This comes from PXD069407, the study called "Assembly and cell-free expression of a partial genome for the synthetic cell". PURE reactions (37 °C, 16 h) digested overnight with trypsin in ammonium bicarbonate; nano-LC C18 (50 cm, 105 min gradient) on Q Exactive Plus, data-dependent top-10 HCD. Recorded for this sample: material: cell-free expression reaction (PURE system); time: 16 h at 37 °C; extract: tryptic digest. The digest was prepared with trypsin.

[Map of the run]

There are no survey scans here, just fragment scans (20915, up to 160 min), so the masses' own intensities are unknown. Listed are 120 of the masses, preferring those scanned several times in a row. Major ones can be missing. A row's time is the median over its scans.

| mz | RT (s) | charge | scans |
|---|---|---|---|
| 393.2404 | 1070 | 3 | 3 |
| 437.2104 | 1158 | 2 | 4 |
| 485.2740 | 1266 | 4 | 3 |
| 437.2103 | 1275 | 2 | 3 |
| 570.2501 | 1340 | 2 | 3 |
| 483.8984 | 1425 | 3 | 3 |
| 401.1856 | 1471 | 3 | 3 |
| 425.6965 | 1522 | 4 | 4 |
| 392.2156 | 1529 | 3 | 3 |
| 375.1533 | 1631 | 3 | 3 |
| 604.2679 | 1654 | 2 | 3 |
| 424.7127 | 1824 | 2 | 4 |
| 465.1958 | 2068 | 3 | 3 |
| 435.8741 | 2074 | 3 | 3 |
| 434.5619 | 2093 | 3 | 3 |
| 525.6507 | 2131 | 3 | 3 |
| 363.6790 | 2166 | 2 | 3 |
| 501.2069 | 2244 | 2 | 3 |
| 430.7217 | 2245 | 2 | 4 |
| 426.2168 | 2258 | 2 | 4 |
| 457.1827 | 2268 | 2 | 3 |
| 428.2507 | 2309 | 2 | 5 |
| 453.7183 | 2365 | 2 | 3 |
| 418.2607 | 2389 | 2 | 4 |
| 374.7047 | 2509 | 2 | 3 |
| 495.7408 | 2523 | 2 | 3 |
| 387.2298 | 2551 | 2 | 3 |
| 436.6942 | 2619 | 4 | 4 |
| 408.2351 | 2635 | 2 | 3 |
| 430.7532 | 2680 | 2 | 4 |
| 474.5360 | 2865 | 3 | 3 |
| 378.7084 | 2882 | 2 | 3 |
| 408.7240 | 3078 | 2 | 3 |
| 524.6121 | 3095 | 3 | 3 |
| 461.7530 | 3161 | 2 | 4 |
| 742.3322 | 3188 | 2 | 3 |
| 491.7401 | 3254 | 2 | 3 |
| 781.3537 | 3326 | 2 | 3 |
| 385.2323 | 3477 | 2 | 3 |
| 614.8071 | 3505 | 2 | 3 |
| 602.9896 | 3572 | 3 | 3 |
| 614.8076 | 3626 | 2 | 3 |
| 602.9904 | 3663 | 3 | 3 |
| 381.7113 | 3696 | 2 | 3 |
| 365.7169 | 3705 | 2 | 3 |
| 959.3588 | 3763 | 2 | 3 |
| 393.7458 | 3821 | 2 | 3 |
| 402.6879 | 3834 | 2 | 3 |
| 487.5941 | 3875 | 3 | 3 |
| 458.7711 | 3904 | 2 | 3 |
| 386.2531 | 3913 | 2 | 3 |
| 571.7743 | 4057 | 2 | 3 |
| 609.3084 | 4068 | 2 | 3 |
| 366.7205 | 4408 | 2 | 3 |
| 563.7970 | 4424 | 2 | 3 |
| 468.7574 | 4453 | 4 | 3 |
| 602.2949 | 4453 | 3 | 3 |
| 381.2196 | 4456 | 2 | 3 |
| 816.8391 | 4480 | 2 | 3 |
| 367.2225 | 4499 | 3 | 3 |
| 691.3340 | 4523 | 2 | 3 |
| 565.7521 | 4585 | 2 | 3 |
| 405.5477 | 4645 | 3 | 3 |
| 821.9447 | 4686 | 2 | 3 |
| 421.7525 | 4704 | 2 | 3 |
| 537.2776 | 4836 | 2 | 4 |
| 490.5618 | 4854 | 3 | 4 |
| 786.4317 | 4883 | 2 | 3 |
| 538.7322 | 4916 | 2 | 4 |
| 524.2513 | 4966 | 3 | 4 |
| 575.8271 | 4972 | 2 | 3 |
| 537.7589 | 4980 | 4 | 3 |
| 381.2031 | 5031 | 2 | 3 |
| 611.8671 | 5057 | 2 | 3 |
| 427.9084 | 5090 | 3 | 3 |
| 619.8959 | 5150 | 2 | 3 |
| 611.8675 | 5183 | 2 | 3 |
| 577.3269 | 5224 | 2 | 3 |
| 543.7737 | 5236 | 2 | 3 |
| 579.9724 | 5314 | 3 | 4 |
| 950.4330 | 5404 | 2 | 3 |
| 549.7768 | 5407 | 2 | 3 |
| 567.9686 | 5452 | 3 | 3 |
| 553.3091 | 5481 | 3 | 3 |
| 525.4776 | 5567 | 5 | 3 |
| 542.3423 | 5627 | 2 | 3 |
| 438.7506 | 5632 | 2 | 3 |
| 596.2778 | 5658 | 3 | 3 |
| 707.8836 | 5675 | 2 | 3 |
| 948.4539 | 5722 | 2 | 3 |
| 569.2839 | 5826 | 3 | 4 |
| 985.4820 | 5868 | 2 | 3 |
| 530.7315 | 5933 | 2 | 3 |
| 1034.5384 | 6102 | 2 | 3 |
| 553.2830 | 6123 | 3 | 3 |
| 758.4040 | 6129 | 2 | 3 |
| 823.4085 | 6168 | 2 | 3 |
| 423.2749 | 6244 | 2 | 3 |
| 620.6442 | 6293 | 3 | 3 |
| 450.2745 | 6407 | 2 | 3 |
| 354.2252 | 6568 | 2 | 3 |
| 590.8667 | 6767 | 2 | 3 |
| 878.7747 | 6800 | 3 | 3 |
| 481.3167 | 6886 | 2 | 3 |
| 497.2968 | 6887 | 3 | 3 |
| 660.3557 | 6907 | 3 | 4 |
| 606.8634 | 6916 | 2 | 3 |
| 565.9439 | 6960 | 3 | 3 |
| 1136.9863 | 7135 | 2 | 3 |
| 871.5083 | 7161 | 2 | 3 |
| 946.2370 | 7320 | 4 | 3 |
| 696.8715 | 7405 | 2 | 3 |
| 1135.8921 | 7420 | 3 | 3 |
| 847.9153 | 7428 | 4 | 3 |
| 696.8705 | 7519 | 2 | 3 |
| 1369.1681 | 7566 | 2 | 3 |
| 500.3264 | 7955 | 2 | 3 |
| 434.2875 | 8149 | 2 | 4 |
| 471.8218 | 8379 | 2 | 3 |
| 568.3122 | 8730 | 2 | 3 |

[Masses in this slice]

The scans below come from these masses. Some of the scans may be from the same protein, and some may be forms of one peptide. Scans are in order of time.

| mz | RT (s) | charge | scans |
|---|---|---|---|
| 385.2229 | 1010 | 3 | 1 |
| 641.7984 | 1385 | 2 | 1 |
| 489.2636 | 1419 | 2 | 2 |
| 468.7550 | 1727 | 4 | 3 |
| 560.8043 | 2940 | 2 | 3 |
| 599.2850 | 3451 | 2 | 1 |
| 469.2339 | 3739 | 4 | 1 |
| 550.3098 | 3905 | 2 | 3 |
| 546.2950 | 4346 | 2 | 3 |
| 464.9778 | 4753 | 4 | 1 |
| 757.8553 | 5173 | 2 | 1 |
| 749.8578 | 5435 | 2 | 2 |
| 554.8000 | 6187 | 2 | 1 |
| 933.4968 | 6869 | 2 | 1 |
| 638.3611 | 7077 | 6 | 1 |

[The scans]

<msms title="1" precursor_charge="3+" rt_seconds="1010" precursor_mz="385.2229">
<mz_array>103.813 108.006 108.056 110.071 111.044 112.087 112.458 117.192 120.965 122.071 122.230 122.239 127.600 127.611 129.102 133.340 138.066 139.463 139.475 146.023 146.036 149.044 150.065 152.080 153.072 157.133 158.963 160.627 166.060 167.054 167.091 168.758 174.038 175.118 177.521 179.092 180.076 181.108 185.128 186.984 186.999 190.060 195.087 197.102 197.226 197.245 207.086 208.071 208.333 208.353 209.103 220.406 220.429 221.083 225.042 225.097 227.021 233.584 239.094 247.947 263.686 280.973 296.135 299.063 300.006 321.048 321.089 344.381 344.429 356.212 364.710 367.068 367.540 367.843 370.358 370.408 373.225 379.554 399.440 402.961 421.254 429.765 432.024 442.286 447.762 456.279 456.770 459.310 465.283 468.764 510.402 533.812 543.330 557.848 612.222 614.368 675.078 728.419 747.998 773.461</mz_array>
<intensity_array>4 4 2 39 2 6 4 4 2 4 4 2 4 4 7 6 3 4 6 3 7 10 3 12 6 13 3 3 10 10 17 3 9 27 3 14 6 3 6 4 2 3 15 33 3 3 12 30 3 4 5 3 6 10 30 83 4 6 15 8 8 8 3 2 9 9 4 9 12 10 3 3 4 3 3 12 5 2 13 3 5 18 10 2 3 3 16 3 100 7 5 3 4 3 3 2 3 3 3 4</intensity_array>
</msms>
Top candidate: SHALNATKRR
Reliability: 99%
Protein: Large ribosomal subunit protein bL28 (rpmB, P0A7M4, Escherichia coli)
Interpreted peaks: 110.071 = Imm-H; 112.087 = Imm-R-NH3; 157.133 = AL-CO internal; 175.118 = y1; 181.108 = HA-CO internal; 185.128 = AL internal; 197.102 = a2; 207.086 = b2-H2O; 209.103 = HA internal; 225.097 = b2; 296.135 = b3; 356.212 = y9(3+); 364.710 = y6-NH3(2+); 373.225 = y6(2+); 421.254 = y7-NH3(2+); 429.765 = y7(2+); 442.286 = y3-NH3; 456.279 = y8-H2O(2+); 456.770 = y8-NH3(2+); 459.310 = y3; 465.283 = y8(2+); 533.812 = y9(2+); 543.330 = y4-NH3; 614.368 = y5-NH3; 728.419 = y6-NH3

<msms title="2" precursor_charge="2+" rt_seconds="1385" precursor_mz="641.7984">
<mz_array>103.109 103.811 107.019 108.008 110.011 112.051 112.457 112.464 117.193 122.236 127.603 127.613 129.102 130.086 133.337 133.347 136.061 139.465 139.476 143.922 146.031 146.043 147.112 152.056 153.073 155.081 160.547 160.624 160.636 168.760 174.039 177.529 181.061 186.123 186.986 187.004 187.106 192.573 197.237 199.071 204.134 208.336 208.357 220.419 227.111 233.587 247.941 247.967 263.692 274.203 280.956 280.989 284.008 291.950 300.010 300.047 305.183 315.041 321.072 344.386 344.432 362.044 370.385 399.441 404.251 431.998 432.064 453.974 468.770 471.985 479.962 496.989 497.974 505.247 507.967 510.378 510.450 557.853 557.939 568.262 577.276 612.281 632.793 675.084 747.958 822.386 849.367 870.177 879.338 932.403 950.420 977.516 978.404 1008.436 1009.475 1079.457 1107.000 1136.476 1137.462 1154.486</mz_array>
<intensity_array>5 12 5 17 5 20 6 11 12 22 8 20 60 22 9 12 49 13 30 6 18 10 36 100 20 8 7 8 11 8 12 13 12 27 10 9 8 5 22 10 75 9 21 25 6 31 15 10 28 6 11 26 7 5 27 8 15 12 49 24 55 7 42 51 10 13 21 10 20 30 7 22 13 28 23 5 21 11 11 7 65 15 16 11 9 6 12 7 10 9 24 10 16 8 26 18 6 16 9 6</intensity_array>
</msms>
Top candidate: SRVC(gsh)QVTGK
Reliability: 35%
Protein: Large ribosomal subunit protein bL28 (rpmB, P0A7M4, Escherichia coli), if the peptide is right
Interpreted peaks: 129.102 = y1-H2O; 130.086 = y1-NH3; 147.112 = y1; 186.123 = y2-H2O; 187.106 = y2-NH3; 204.134 = y2; 227.111 = b2-NH3; 305.183 = y3; 404.251 = y4; 632.793 = prec-H2O(2+); 879.338 = b5; 950.420 = a6; 978.404 = b6; 1079.457 = b7; 1136.476 = b8

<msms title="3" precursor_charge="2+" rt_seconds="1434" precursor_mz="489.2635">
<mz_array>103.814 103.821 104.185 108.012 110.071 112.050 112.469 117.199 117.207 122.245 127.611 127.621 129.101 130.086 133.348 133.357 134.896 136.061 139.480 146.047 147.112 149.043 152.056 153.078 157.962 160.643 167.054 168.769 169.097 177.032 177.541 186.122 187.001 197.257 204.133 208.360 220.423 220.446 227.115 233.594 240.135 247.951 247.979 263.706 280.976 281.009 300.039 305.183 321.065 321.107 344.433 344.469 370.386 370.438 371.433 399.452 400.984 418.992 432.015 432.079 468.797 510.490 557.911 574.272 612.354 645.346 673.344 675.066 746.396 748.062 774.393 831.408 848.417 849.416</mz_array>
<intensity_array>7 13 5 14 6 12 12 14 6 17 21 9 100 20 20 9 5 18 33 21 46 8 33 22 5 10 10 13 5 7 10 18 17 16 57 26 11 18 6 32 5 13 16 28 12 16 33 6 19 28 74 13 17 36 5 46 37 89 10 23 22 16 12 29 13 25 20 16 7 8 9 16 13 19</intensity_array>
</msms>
Top candidate: SRVCQVTGK
Reliability: 65%
Protein: Large ribosomal subunit protein bL28 (rpmB, P0A7M4, Escherichia coli), if the peptide is right
Interpreted peaks: 129.101 = y1-H2O; 130.086 = y1-NH3; 147.112 = y1; 186.122 = y2-H2O; 204.133 = y2; 227.115 = b2-NH3; 305.183 = y3; 574.272 = b5; 645.346 = a6; 673.344 = b6; 746.396 = a7; 774.393 = b7; 831.408 = b8

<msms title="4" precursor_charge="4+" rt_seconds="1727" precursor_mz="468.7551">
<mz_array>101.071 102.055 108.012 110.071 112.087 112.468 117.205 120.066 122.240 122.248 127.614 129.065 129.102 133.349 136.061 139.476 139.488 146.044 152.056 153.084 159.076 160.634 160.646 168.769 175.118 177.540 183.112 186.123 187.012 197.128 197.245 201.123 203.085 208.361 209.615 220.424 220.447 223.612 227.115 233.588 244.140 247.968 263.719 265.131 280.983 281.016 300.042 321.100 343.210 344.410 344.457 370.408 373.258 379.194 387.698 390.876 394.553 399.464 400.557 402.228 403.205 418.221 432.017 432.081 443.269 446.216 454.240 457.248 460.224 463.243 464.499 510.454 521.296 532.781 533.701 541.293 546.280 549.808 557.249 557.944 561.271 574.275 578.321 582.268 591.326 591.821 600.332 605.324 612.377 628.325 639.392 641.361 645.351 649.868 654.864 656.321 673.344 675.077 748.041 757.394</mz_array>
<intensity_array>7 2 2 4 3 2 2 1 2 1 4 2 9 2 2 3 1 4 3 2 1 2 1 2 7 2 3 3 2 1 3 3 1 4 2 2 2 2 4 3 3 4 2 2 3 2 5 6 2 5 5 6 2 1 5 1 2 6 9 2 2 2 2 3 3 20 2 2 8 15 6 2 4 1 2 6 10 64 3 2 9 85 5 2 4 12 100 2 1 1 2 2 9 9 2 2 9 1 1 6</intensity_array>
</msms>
Top candidate: SRVCQVTGKRPVTGNNR
Reliability: 99%
Protein: Large ribosomal subunit protein bL28 (rpmB, P0A7M4, Escherichia coli)
Interpreted peaks: 101.071 = Imm-Q; 112.087 = Imm-R-NH3; 159.076 = TG internal; 175.118 = y1; 183.112 = VT-H2O internal; 186.123 = GK internal; 197.128 = PV internal; 201.123 = VT internal; 203.085 = VC internal; 223.612 = b4(2+); 227.115 = b2-NH3; 244.140 = b2; 343.210 = b3; 387.698 = b7(2+); 400.557 = y11(3+); 403.205 = y3; 418.221 = a4; 443.269 = TGKR internal; 446.216 = b4; 457.248 = y8(2+); 460.224 = y4; 464.499 = prec-NH3(4+); 521.296 = y9(2+); 541.293 = y10-NH3(2+); 546.280 = a5; 549.808 = y10(2+); 557.249 = b5-NH3; 561.271 = y5; 574.275 = b5; 591.326 = y11-H2O(2+); 591.821 = y11-NH3(2+); 600.332 = y11(2+); 645.351 = a6; 649.868 = y12(2+); 656.321 = b6-NH3; 673.344 = b6; 757.394 = y7

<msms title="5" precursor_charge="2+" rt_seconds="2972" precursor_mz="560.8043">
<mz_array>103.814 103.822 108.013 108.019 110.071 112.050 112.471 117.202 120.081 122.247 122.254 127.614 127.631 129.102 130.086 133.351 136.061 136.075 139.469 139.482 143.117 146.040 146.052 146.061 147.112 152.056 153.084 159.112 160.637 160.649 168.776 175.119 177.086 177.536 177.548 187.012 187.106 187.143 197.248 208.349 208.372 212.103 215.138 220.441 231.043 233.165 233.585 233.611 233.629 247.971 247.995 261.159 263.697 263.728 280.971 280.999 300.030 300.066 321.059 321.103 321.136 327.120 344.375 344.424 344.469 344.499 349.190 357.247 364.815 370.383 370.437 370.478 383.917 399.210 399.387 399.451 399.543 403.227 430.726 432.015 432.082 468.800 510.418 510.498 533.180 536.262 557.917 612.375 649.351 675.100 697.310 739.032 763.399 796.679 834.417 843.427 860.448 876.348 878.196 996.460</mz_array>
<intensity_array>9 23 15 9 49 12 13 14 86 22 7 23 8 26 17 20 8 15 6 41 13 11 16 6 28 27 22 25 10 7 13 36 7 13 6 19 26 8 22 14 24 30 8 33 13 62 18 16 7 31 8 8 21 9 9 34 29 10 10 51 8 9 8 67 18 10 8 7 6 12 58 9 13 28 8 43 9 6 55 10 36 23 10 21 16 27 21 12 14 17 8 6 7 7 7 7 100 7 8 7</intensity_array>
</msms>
Top candidate: FLPNLHSHR
Reliability: 99%
Protein: Large ribosomal subunit protein bL28 (rpmB, P0A7M4, Escherichia coli)
Interpreted peaks: 110.071 = Imm-H; 120.081 = Imm-F; 175.119 = y1; 233.165 = a2; 261.159 = b2; 399.210 = y3; 430.726 = y7(2+); 536.262 = y4; 649.351 = y5; 763.399 = y6; 843.427 = y7-NH3; 860.448 = y7

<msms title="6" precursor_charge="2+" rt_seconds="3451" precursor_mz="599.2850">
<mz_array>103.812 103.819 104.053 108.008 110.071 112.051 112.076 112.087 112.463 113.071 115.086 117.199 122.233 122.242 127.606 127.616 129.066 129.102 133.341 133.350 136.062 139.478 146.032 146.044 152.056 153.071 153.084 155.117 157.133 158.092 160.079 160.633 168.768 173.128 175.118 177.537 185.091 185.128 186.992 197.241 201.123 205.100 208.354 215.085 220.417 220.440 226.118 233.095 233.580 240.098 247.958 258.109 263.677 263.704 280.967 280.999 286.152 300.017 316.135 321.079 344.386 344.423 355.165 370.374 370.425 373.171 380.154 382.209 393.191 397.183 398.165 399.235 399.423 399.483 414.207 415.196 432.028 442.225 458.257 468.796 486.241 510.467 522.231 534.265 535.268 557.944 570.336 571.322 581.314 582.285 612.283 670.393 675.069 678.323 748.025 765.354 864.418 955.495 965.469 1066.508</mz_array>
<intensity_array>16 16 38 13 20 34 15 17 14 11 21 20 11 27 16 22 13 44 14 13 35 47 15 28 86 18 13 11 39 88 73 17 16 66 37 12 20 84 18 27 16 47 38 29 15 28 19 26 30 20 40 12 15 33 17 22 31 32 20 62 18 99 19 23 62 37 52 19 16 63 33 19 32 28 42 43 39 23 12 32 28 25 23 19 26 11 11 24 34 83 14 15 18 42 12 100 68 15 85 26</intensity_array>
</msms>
Top candidate: MTTVSGVEMSR
Reliability: 99%
Protein: Ribosome-binding factor A (rbfA, P0A7G4, Escherichia coli)
Interpreted peaks: 104.053 = Imm-M; 112.087 = Imm-R-NH3; 158.092 = y1-NH3; 175.118 = y1; 205.100 = a2; 215.085 = b2-H2O; 233.095 = b2; 316.135 = b3-H2O; 373.171 = SGVE internal; 393.191 = y3; 415.196 = b4-H2O; 522.231 = y4; 678.323 = y6; 765.354 = y7; 864.418 = y8; 965.469 = y9; 1066.508 = y10

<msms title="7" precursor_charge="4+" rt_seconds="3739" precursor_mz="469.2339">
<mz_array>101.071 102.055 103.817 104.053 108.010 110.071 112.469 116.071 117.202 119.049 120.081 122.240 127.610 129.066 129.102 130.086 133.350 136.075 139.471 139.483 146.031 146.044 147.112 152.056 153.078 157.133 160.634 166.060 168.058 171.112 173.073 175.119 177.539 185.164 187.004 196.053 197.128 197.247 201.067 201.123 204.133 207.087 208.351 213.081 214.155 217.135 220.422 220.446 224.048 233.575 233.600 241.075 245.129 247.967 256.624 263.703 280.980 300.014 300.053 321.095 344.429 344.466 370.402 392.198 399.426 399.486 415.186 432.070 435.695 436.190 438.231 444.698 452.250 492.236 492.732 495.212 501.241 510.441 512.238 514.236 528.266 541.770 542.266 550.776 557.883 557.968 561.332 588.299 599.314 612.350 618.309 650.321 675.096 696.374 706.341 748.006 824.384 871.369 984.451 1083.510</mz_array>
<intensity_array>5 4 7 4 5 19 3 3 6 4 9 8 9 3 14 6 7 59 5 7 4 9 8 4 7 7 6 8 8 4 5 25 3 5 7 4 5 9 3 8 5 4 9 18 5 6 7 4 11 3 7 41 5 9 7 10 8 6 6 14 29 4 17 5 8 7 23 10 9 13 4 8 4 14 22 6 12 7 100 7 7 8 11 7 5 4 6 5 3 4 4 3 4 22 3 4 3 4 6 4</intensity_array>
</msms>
Top candidate: QLAHDGHELVYVPCHR
Reliability: 90%
Protein: Glycerol-3-phosphate acyltransferase (plsB, P0A7A7, Escherichia coli)
Interpreted peaks: 101.071 = a1; 102.055 = Imm-E; 110.071 = Imm-H; 136.075 = Imm-Y; 175.119 = y1; 214.155 = a2; 256.624 = y4(2+); 415.186 = y3; 435.695 = b8-H2O(2+); 436.190 = b8-NH3(2+); 444.698 = b8(2+); 492.236 = b9-H2O(2+); 492.732 = b9-NH3(2+); 495.212 = y4-NH3; 501.241 = b9(2+); 512.238 = y4; 541.770 = b10-H2O(2+); 542.266 = b10-NH3(2+); 550.776 = b10(2+); 618.309 = y10-NH3(2+); 871.369 = b8-NH3; 984.451 = b9-NH3; 1083.510 = b10-NH3

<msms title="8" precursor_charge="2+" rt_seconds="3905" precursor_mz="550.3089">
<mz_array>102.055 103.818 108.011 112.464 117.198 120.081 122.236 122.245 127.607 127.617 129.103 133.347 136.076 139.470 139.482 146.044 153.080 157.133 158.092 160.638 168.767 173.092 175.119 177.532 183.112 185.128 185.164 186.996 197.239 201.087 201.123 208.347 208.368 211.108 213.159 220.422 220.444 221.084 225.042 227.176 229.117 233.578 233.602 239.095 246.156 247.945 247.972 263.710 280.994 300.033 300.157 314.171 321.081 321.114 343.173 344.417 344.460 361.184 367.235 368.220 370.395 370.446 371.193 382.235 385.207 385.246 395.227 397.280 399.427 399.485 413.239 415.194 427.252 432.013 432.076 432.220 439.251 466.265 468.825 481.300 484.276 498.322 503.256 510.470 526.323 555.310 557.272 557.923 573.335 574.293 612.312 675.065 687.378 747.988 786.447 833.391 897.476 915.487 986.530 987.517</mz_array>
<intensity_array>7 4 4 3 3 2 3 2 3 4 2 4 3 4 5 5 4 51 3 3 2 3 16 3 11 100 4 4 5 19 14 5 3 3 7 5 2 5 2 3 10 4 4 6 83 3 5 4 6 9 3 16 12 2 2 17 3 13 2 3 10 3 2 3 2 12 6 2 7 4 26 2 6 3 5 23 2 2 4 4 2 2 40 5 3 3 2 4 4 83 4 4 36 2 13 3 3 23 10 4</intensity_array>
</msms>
Top candidate: LAEVNVADLR
Reliability: 75%
Interpreted peaks: 102.055 = Imm-E; 157.133 = a2; 158.092 = y1-NH3; 175.119 = y1; 185.128 = b2; 300.157 = AEV internal; 314.171 = b3; 385.246 = a4; 395.227 = b4-H2O; 413.239 = b4; 573.335 = y5; 687.378 = y6; 786.447 = y7; 897.476 = y8-H2O; 915.487 = y8; 986.530 = y9

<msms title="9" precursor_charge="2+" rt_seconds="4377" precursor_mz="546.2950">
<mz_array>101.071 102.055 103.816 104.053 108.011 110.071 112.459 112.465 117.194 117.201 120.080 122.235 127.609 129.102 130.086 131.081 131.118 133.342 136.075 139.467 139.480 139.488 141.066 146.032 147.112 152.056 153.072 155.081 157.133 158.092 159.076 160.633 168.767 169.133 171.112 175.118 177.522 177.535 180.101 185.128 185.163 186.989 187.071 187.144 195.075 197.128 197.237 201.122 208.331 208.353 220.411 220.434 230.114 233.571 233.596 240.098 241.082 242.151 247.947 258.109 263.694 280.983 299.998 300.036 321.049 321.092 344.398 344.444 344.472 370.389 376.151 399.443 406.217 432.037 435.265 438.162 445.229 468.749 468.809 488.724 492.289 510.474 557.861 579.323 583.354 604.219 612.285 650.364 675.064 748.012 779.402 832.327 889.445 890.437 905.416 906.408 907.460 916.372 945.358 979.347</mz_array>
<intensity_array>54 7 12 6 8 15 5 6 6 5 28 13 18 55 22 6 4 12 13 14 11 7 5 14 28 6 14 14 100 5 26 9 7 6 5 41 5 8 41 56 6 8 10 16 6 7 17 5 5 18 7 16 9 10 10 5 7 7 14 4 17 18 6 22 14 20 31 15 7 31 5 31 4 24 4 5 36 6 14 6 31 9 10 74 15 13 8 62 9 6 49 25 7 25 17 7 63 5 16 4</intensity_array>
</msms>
Top candidate: ALQEASGFIR
Reliability: 99%
Protein: Ribosome-binding factor A (rbfA, P0A7G4, Escherichia coli)
Interpreted peaks: 101.071 = Imm-Q; 102.055 = Imm-E; 120.080 = Imm-F; 157.133 = a2; 158.092 = y1-NH3; 175.118 = y1; 185.128 = b2; 435.265 = y3; 445.229 = y8-H2O(2+); 492.289 = y4; 579.323 = y5; 650.364 = y6; 779.402 = y7; 889.445 = y8-H2O; 890.437 = y8-NH3; 907.460 = y8

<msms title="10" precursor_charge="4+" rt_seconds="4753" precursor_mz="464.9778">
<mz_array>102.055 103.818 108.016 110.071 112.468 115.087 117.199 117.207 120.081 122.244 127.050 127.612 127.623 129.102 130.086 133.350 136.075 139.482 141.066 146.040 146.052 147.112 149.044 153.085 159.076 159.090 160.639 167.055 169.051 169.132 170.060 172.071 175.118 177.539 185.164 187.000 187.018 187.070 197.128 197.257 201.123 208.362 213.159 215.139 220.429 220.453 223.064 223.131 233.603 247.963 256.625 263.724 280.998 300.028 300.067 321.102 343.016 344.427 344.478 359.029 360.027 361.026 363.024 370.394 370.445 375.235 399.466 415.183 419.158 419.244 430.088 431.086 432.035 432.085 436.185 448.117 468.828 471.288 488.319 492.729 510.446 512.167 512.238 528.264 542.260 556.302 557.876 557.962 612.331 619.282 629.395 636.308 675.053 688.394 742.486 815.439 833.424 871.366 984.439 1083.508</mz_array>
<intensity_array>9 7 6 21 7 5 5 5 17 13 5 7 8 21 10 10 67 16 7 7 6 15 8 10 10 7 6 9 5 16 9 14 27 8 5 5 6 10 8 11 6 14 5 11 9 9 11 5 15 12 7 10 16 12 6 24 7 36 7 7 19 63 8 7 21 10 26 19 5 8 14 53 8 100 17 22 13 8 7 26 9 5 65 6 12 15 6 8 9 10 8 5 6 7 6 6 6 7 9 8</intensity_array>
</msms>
Compared with scan 7, the neutral mass is about 17.02 Da lighter. The peaks in common include scan 7's y1, y3, y4 and y4(2+). Shifted by that mass, divided by the ion's charge: that scan's b8(2+) to 436.185, b9(2+) to 492.729, b10(2+) to 542.260.
Top candidate: (pyro)-QLAHDGHELVYVPCHR
Reliability: 90%
Protein: Glycerol-3-phosphate acyltransferase (plsB, P0A7A7, Escherichia coli)
Interpreted peaks: 102.055 = Imm-E; 110.071 = Imm-H; 136.075 = Imm-Y; 175.118 = y1; 197.128 = a2; 256.625 = y4(2+); 415.183 = y3; 436.185 = b8(2+); 492.729 = b9(2+); 512.238 = y4; 542.260 = b10(2+); 871.366 = b8; 984.439 = b9; 1083.508 = b10

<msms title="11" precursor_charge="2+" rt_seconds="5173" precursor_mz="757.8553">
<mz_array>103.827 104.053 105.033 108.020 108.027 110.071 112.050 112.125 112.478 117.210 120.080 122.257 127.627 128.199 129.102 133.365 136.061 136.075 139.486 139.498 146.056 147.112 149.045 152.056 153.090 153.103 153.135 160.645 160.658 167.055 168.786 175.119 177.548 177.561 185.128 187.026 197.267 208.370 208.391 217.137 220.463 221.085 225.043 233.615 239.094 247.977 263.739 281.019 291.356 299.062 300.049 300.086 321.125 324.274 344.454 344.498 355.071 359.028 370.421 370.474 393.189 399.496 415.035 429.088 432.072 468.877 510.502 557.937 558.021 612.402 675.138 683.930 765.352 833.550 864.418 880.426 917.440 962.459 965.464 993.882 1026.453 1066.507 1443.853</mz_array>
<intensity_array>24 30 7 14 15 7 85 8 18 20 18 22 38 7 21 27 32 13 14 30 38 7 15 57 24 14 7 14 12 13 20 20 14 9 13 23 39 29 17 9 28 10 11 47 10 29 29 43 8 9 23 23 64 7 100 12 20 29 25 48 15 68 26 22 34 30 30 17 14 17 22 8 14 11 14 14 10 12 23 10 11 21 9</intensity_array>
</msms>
Against scan 6, this peptide measures about 317.14 Da heavier. The peaks in common include that scan's y1, y3, y7, y8, y9 and y10.
Top candidate: LGMM(ox)TTVSGVEMSR
Reliability: 75%
Runners-up: LGM(ox)MTTVSGVEMSR [15%]
The doubt is over which residue is modified.
Protein: Ribosome-binding factor A (rbfA, P0A7G4, Escherichia coli)
Interpreted peaks, assuming the first: 104.053 = Imm-M; 153.103 = b2-H2O; 175.119 = y1; 393.189 = y3; 765.352 = y7; 864.418 = y8; 965.464 = y9; 1066.507 = y10

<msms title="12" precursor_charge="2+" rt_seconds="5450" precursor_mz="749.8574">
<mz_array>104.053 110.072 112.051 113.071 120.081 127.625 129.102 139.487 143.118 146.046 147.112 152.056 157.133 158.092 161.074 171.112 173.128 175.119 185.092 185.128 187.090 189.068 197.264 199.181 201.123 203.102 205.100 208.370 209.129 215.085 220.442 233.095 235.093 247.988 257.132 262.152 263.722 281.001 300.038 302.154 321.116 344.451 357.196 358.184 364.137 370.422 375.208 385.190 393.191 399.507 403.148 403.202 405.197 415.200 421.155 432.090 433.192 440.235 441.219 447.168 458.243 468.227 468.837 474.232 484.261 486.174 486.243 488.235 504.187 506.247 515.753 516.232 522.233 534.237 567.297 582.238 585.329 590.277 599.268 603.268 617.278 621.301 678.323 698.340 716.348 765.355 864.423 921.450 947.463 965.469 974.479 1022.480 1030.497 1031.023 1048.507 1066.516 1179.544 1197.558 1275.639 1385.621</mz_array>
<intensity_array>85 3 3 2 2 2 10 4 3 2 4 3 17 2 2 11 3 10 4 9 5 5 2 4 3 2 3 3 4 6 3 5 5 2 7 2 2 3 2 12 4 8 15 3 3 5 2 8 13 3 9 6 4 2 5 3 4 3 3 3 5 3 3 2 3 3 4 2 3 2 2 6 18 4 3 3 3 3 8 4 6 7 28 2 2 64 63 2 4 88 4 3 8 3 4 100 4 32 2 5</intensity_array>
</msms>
Relative to scan 6, the neutral mass is about 301.14 Da heavier. Shared peaks include that scan's y1, y3, y4, y6, y7, y8, y9 and y10. Moved by the same mass: that scan's b2 to 534.237 (b5 here).
Top candidate: LGMMTTVSGVEMSR
Reliability: 99%
Protein: Ribosome-binding factor A (rbfA, P0A7G4, Escherichia coli)
Interpreted peaks: 104.053 = Imm-M; 143.118 = a2; 158.092 = y1-NH3; 161.074 = GM-CO internal; 171.112 = b2; 173.128 = TV-CO internal; 175.119 = y1; 185.092 = TT-H2O internal; 189.068 = GM internal; 201.123 = TV internal; 203.102 = TT internal; 205.100 = MT-CO internal; 215.085 = MT-H2O internal; 233.095 = MT internal; 262.152 = y2; 302.154 = b3; 364.137 = MMT internal; 393.191 = y3; 405.197 = a4; 421.155 = GMMT internal; 433.192 = b4; 474.232 = y9-H2O(2+); 506.247 = a5; 516.232 = b5-H2O; 522.233 = y4; 534.237 = b5; 590.277 = y11-H2O(2+); 617.278 = b6-H2O; 621.301 = y5; 678.323 = y6; 716.348 = b7-H2O; 765.355 = y7; 864.423 = y8; 947.463 = y9-H2O; 965.469 = y9; 1048.507 = y10-H2O; 1066.516 = y10; 1179.544 = y11-H2O; 1197.558 = y11; 1385.621 = y13

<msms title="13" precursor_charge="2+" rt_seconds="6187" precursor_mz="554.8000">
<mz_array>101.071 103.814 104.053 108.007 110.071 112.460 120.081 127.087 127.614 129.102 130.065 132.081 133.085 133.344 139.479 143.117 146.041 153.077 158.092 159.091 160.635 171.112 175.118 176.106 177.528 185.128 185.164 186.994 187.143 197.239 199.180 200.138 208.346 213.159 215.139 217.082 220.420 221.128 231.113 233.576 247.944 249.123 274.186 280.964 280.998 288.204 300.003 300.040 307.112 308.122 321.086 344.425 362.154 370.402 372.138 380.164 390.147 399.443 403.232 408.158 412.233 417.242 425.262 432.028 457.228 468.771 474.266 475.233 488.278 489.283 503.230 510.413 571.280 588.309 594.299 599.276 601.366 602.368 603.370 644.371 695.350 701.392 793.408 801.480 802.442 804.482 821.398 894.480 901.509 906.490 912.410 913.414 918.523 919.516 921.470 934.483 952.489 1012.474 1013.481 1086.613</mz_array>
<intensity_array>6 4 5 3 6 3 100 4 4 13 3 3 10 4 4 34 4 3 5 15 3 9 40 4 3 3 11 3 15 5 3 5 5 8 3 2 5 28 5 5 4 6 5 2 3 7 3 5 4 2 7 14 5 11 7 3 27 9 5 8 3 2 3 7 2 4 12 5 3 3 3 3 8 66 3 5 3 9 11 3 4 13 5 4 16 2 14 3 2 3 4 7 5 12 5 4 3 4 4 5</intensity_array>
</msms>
Top candidate: GIDTVLAELR plus a sodium ion in place of a proton (+21.982 Da), site not determined
Reliability: 90%
Protein: Large ribosomal subunit protein bL28 (rpmB, P0A7M4, Escherichia coli)
Interpreted peaks: 143.117 = a2; 158.092 = y1-NH3; 171.112 = b2; 175.118 = y1; 288.204 = y2; 308.122 = b3; 417.242 = y3; 488.278 = y4; 601.366 = y5; 793.408 = a8; 801.480 = y7; 821.398 = b8; 906.490 = a9; 921.470 = y8-NH3; 934.483 = b9

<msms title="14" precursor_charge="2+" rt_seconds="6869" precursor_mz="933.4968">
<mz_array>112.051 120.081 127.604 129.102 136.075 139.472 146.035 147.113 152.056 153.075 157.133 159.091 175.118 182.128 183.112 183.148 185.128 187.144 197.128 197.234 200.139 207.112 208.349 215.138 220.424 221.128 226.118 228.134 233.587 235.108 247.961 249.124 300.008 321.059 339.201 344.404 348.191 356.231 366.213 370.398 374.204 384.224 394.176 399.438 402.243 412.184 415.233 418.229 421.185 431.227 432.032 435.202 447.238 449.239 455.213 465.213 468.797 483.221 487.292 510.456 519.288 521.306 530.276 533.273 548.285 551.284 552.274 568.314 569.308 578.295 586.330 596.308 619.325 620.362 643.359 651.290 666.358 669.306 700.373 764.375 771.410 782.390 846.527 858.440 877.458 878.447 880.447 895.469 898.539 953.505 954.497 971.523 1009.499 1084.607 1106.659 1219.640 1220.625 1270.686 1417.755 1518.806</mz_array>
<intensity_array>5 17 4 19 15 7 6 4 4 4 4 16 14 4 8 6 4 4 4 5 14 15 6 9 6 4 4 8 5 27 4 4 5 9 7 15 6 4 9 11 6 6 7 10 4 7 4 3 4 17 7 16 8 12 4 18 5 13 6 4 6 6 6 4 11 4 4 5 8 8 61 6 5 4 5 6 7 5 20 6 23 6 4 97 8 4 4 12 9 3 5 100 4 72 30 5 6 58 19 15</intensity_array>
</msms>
Top candidate: YAITFWLLSANPSINR
Reliability: 99%
Protein: Glycerol-3-phosphate acyltransferase (plsB, P0A7A7, Escherichia coli)
Interpreted peaks: 120.081 = Imm-F; 136.075 = Imm-Y; 157.133 = AI-CO internal; 159.091 = Imm-W; 175.118 = y1; 185.128 = AI internal; 187.144 = IT-CO internal; 197.128 = IT-H2O internal; 200.139 = IN-CO internal; 207.112 = a2; 215.138 = IT internal; 221.128 = TF-CO internal; 228.134 = IN internal; 235.108 = b2; 249.124 = TF internal; 348.191 = b3; 402.243 = y3; 431.227 = b4-H2O; 435.202 = TFW internal; 447.238 = FWL internal; 449.239 = b4; 548.285 = ITFW internal; 568.314 = y5-H2O; 569.308 = y5-NH3; 578.295 = b5-H2O; 586.330 = y5; 596.308 = b5; 700.373 = y6; 764.375 = b6-H2O; 771.410 = y7; 782.390 = b6; 858.440 = y8; 877.458 = b7-H2O; 895.469 = b7; 954.497 = y9-NH3; 971.523 = y9; 1084.607 = y10; 1270.686 = y11; 1417.755 = y12; 1518.806 = y13

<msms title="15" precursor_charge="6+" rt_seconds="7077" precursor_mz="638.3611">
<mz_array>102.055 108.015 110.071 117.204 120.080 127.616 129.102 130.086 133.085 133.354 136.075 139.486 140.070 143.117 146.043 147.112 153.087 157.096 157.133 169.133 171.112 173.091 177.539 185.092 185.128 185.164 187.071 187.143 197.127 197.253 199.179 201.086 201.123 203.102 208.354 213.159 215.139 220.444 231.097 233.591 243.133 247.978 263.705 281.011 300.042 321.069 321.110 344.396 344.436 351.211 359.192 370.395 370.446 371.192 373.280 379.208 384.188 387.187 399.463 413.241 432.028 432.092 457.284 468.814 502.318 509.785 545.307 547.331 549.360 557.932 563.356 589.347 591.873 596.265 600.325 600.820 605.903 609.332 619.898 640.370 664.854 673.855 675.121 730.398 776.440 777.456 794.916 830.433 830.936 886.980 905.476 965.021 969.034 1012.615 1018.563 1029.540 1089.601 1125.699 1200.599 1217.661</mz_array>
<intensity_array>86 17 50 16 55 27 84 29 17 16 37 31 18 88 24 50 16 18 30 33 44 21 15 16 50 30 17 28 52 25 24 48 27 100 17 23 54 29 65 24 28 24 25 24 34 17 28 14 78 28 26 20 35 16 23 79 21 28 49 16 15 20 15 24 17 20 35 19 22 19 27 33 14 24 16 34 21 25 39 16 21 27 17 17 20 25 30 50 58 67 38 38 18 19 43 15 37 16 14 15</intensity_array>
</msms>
Top candidate: GLAHPLKPVVLLGSNGLTEGVLAEIEQALEHHELIK
Reliability: 99%
Protein: RNA-binding protein YhbY (yhbY, P0AGK6, Escherichia coli)
Interpreted peaks: 102.055 = Imm-E; 110.071 = Imm-H; 129.102 = y1-H2O; 130.086 = y1-NH3; 143.117 = a2; 147.112 = y1; 171.112 = b2; 187.143 = y3(2+); 351.211 = a4; 371.192 = IEQ internal; 373.280 = y3; 379.208 = b4; 387.187 = TEGV internal; 457.284 = b9(2+); 502.318 = y4; 509.785 = y8(2+); 545.307 = y9(2+); 563.356 = b11(2+); 589.347 = b6; 600.325 = y10-H2O(2+); 600.820 = y10-NH3(2+); 609.332 = y10(2+); 619.898 = b12(2+); 664.854 = y11-H2O(2+); 673.855 = y11(2+); 730.398 = y12(2+); 776.440 = y6; 777.456 = b16(2+); 794.916 = y13(2+); 830.433 = y14(2+); 830.936 = y14(2+)+i; 886.980 = y15(2+); 905.476 = y7; 965.021 = y17(2+); 969.034 = b20-NH3(2+); 1012.615 = b10; 1018.563 = y8; 1029.540 = y18(2+); 1089.601 = y9; 1125.699 = b11; 1217.661 = y10

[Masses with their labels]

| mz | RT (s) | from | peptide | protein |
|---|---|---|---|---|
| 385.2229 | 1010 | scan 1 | SHALNATKRR | rpmB |
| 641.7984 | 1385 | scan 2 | SRVC(gsh)QVTGK (only a guess) | rpmB, if the peptide is right |
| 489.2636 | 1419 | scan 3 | SRVCQVTGK (uncertain) | rpmB, if the peptide is right |
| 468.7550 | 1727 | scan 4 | SRVCQVTGKRPVTGNNR | rpmB |
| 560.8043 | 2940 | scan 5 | FLPNLHSHR | rpmB |
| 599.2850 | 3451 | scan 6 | MTTVSGVEMSR | rbfA |
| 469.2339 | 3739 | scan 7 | QLAHDGHELVYVPCHR | plsB |
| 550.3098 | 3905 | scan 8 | LAEVNVADLR (uncertain) | - |
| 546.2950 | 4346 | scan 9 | ALQEASGFIR | rbfA |
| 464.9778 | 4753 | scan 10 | (pyro)-QLAHDGHELVYVPCHR | plsB |
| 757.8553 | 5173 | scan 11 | LGMM(ox)TTVSGVEMSR (site uncertain) | rbfA |
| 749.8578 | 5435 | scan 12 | LGMMTTVSGVEMSR | rbfA |
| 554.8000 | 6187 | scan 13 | GIDTVLAELR plus a sodium ion in place of a proton (+21.982 Da), site not determined | rpmB |
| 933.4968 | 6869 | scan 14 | YAITFWLLSANPSINR | plsB |
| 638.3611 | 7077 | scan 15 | GLAHPLKPVVLLGSNGLTEGVLAEIEQALEHHELIK | yhbY |

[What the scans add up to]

- Scans 1, 4, 5 and 13: 4 peptides of Large ribosomal subunit protein bL28 (rpmB, P0A7M4, Escherichia coli). These scans cover residues 2-37 and 63-72 of its 78 residues. Scans 2 and 3 may belong here too.
- Scans 6, 9, 11 and 12: 3 peptides of Ribosome-binding factor A (rbfA, P0A7G4, Escherichia coli). These scans cover residues 32-45 and 71-80 of its 133 residues.
- Scans 7, 10 and 14: 2 peptides of Glycerol-3-phosphate acyltransferase (plsB, P0A7A7, Escherichia coli). These scans cover residues 292-307 and 710-725 of its 807 residues.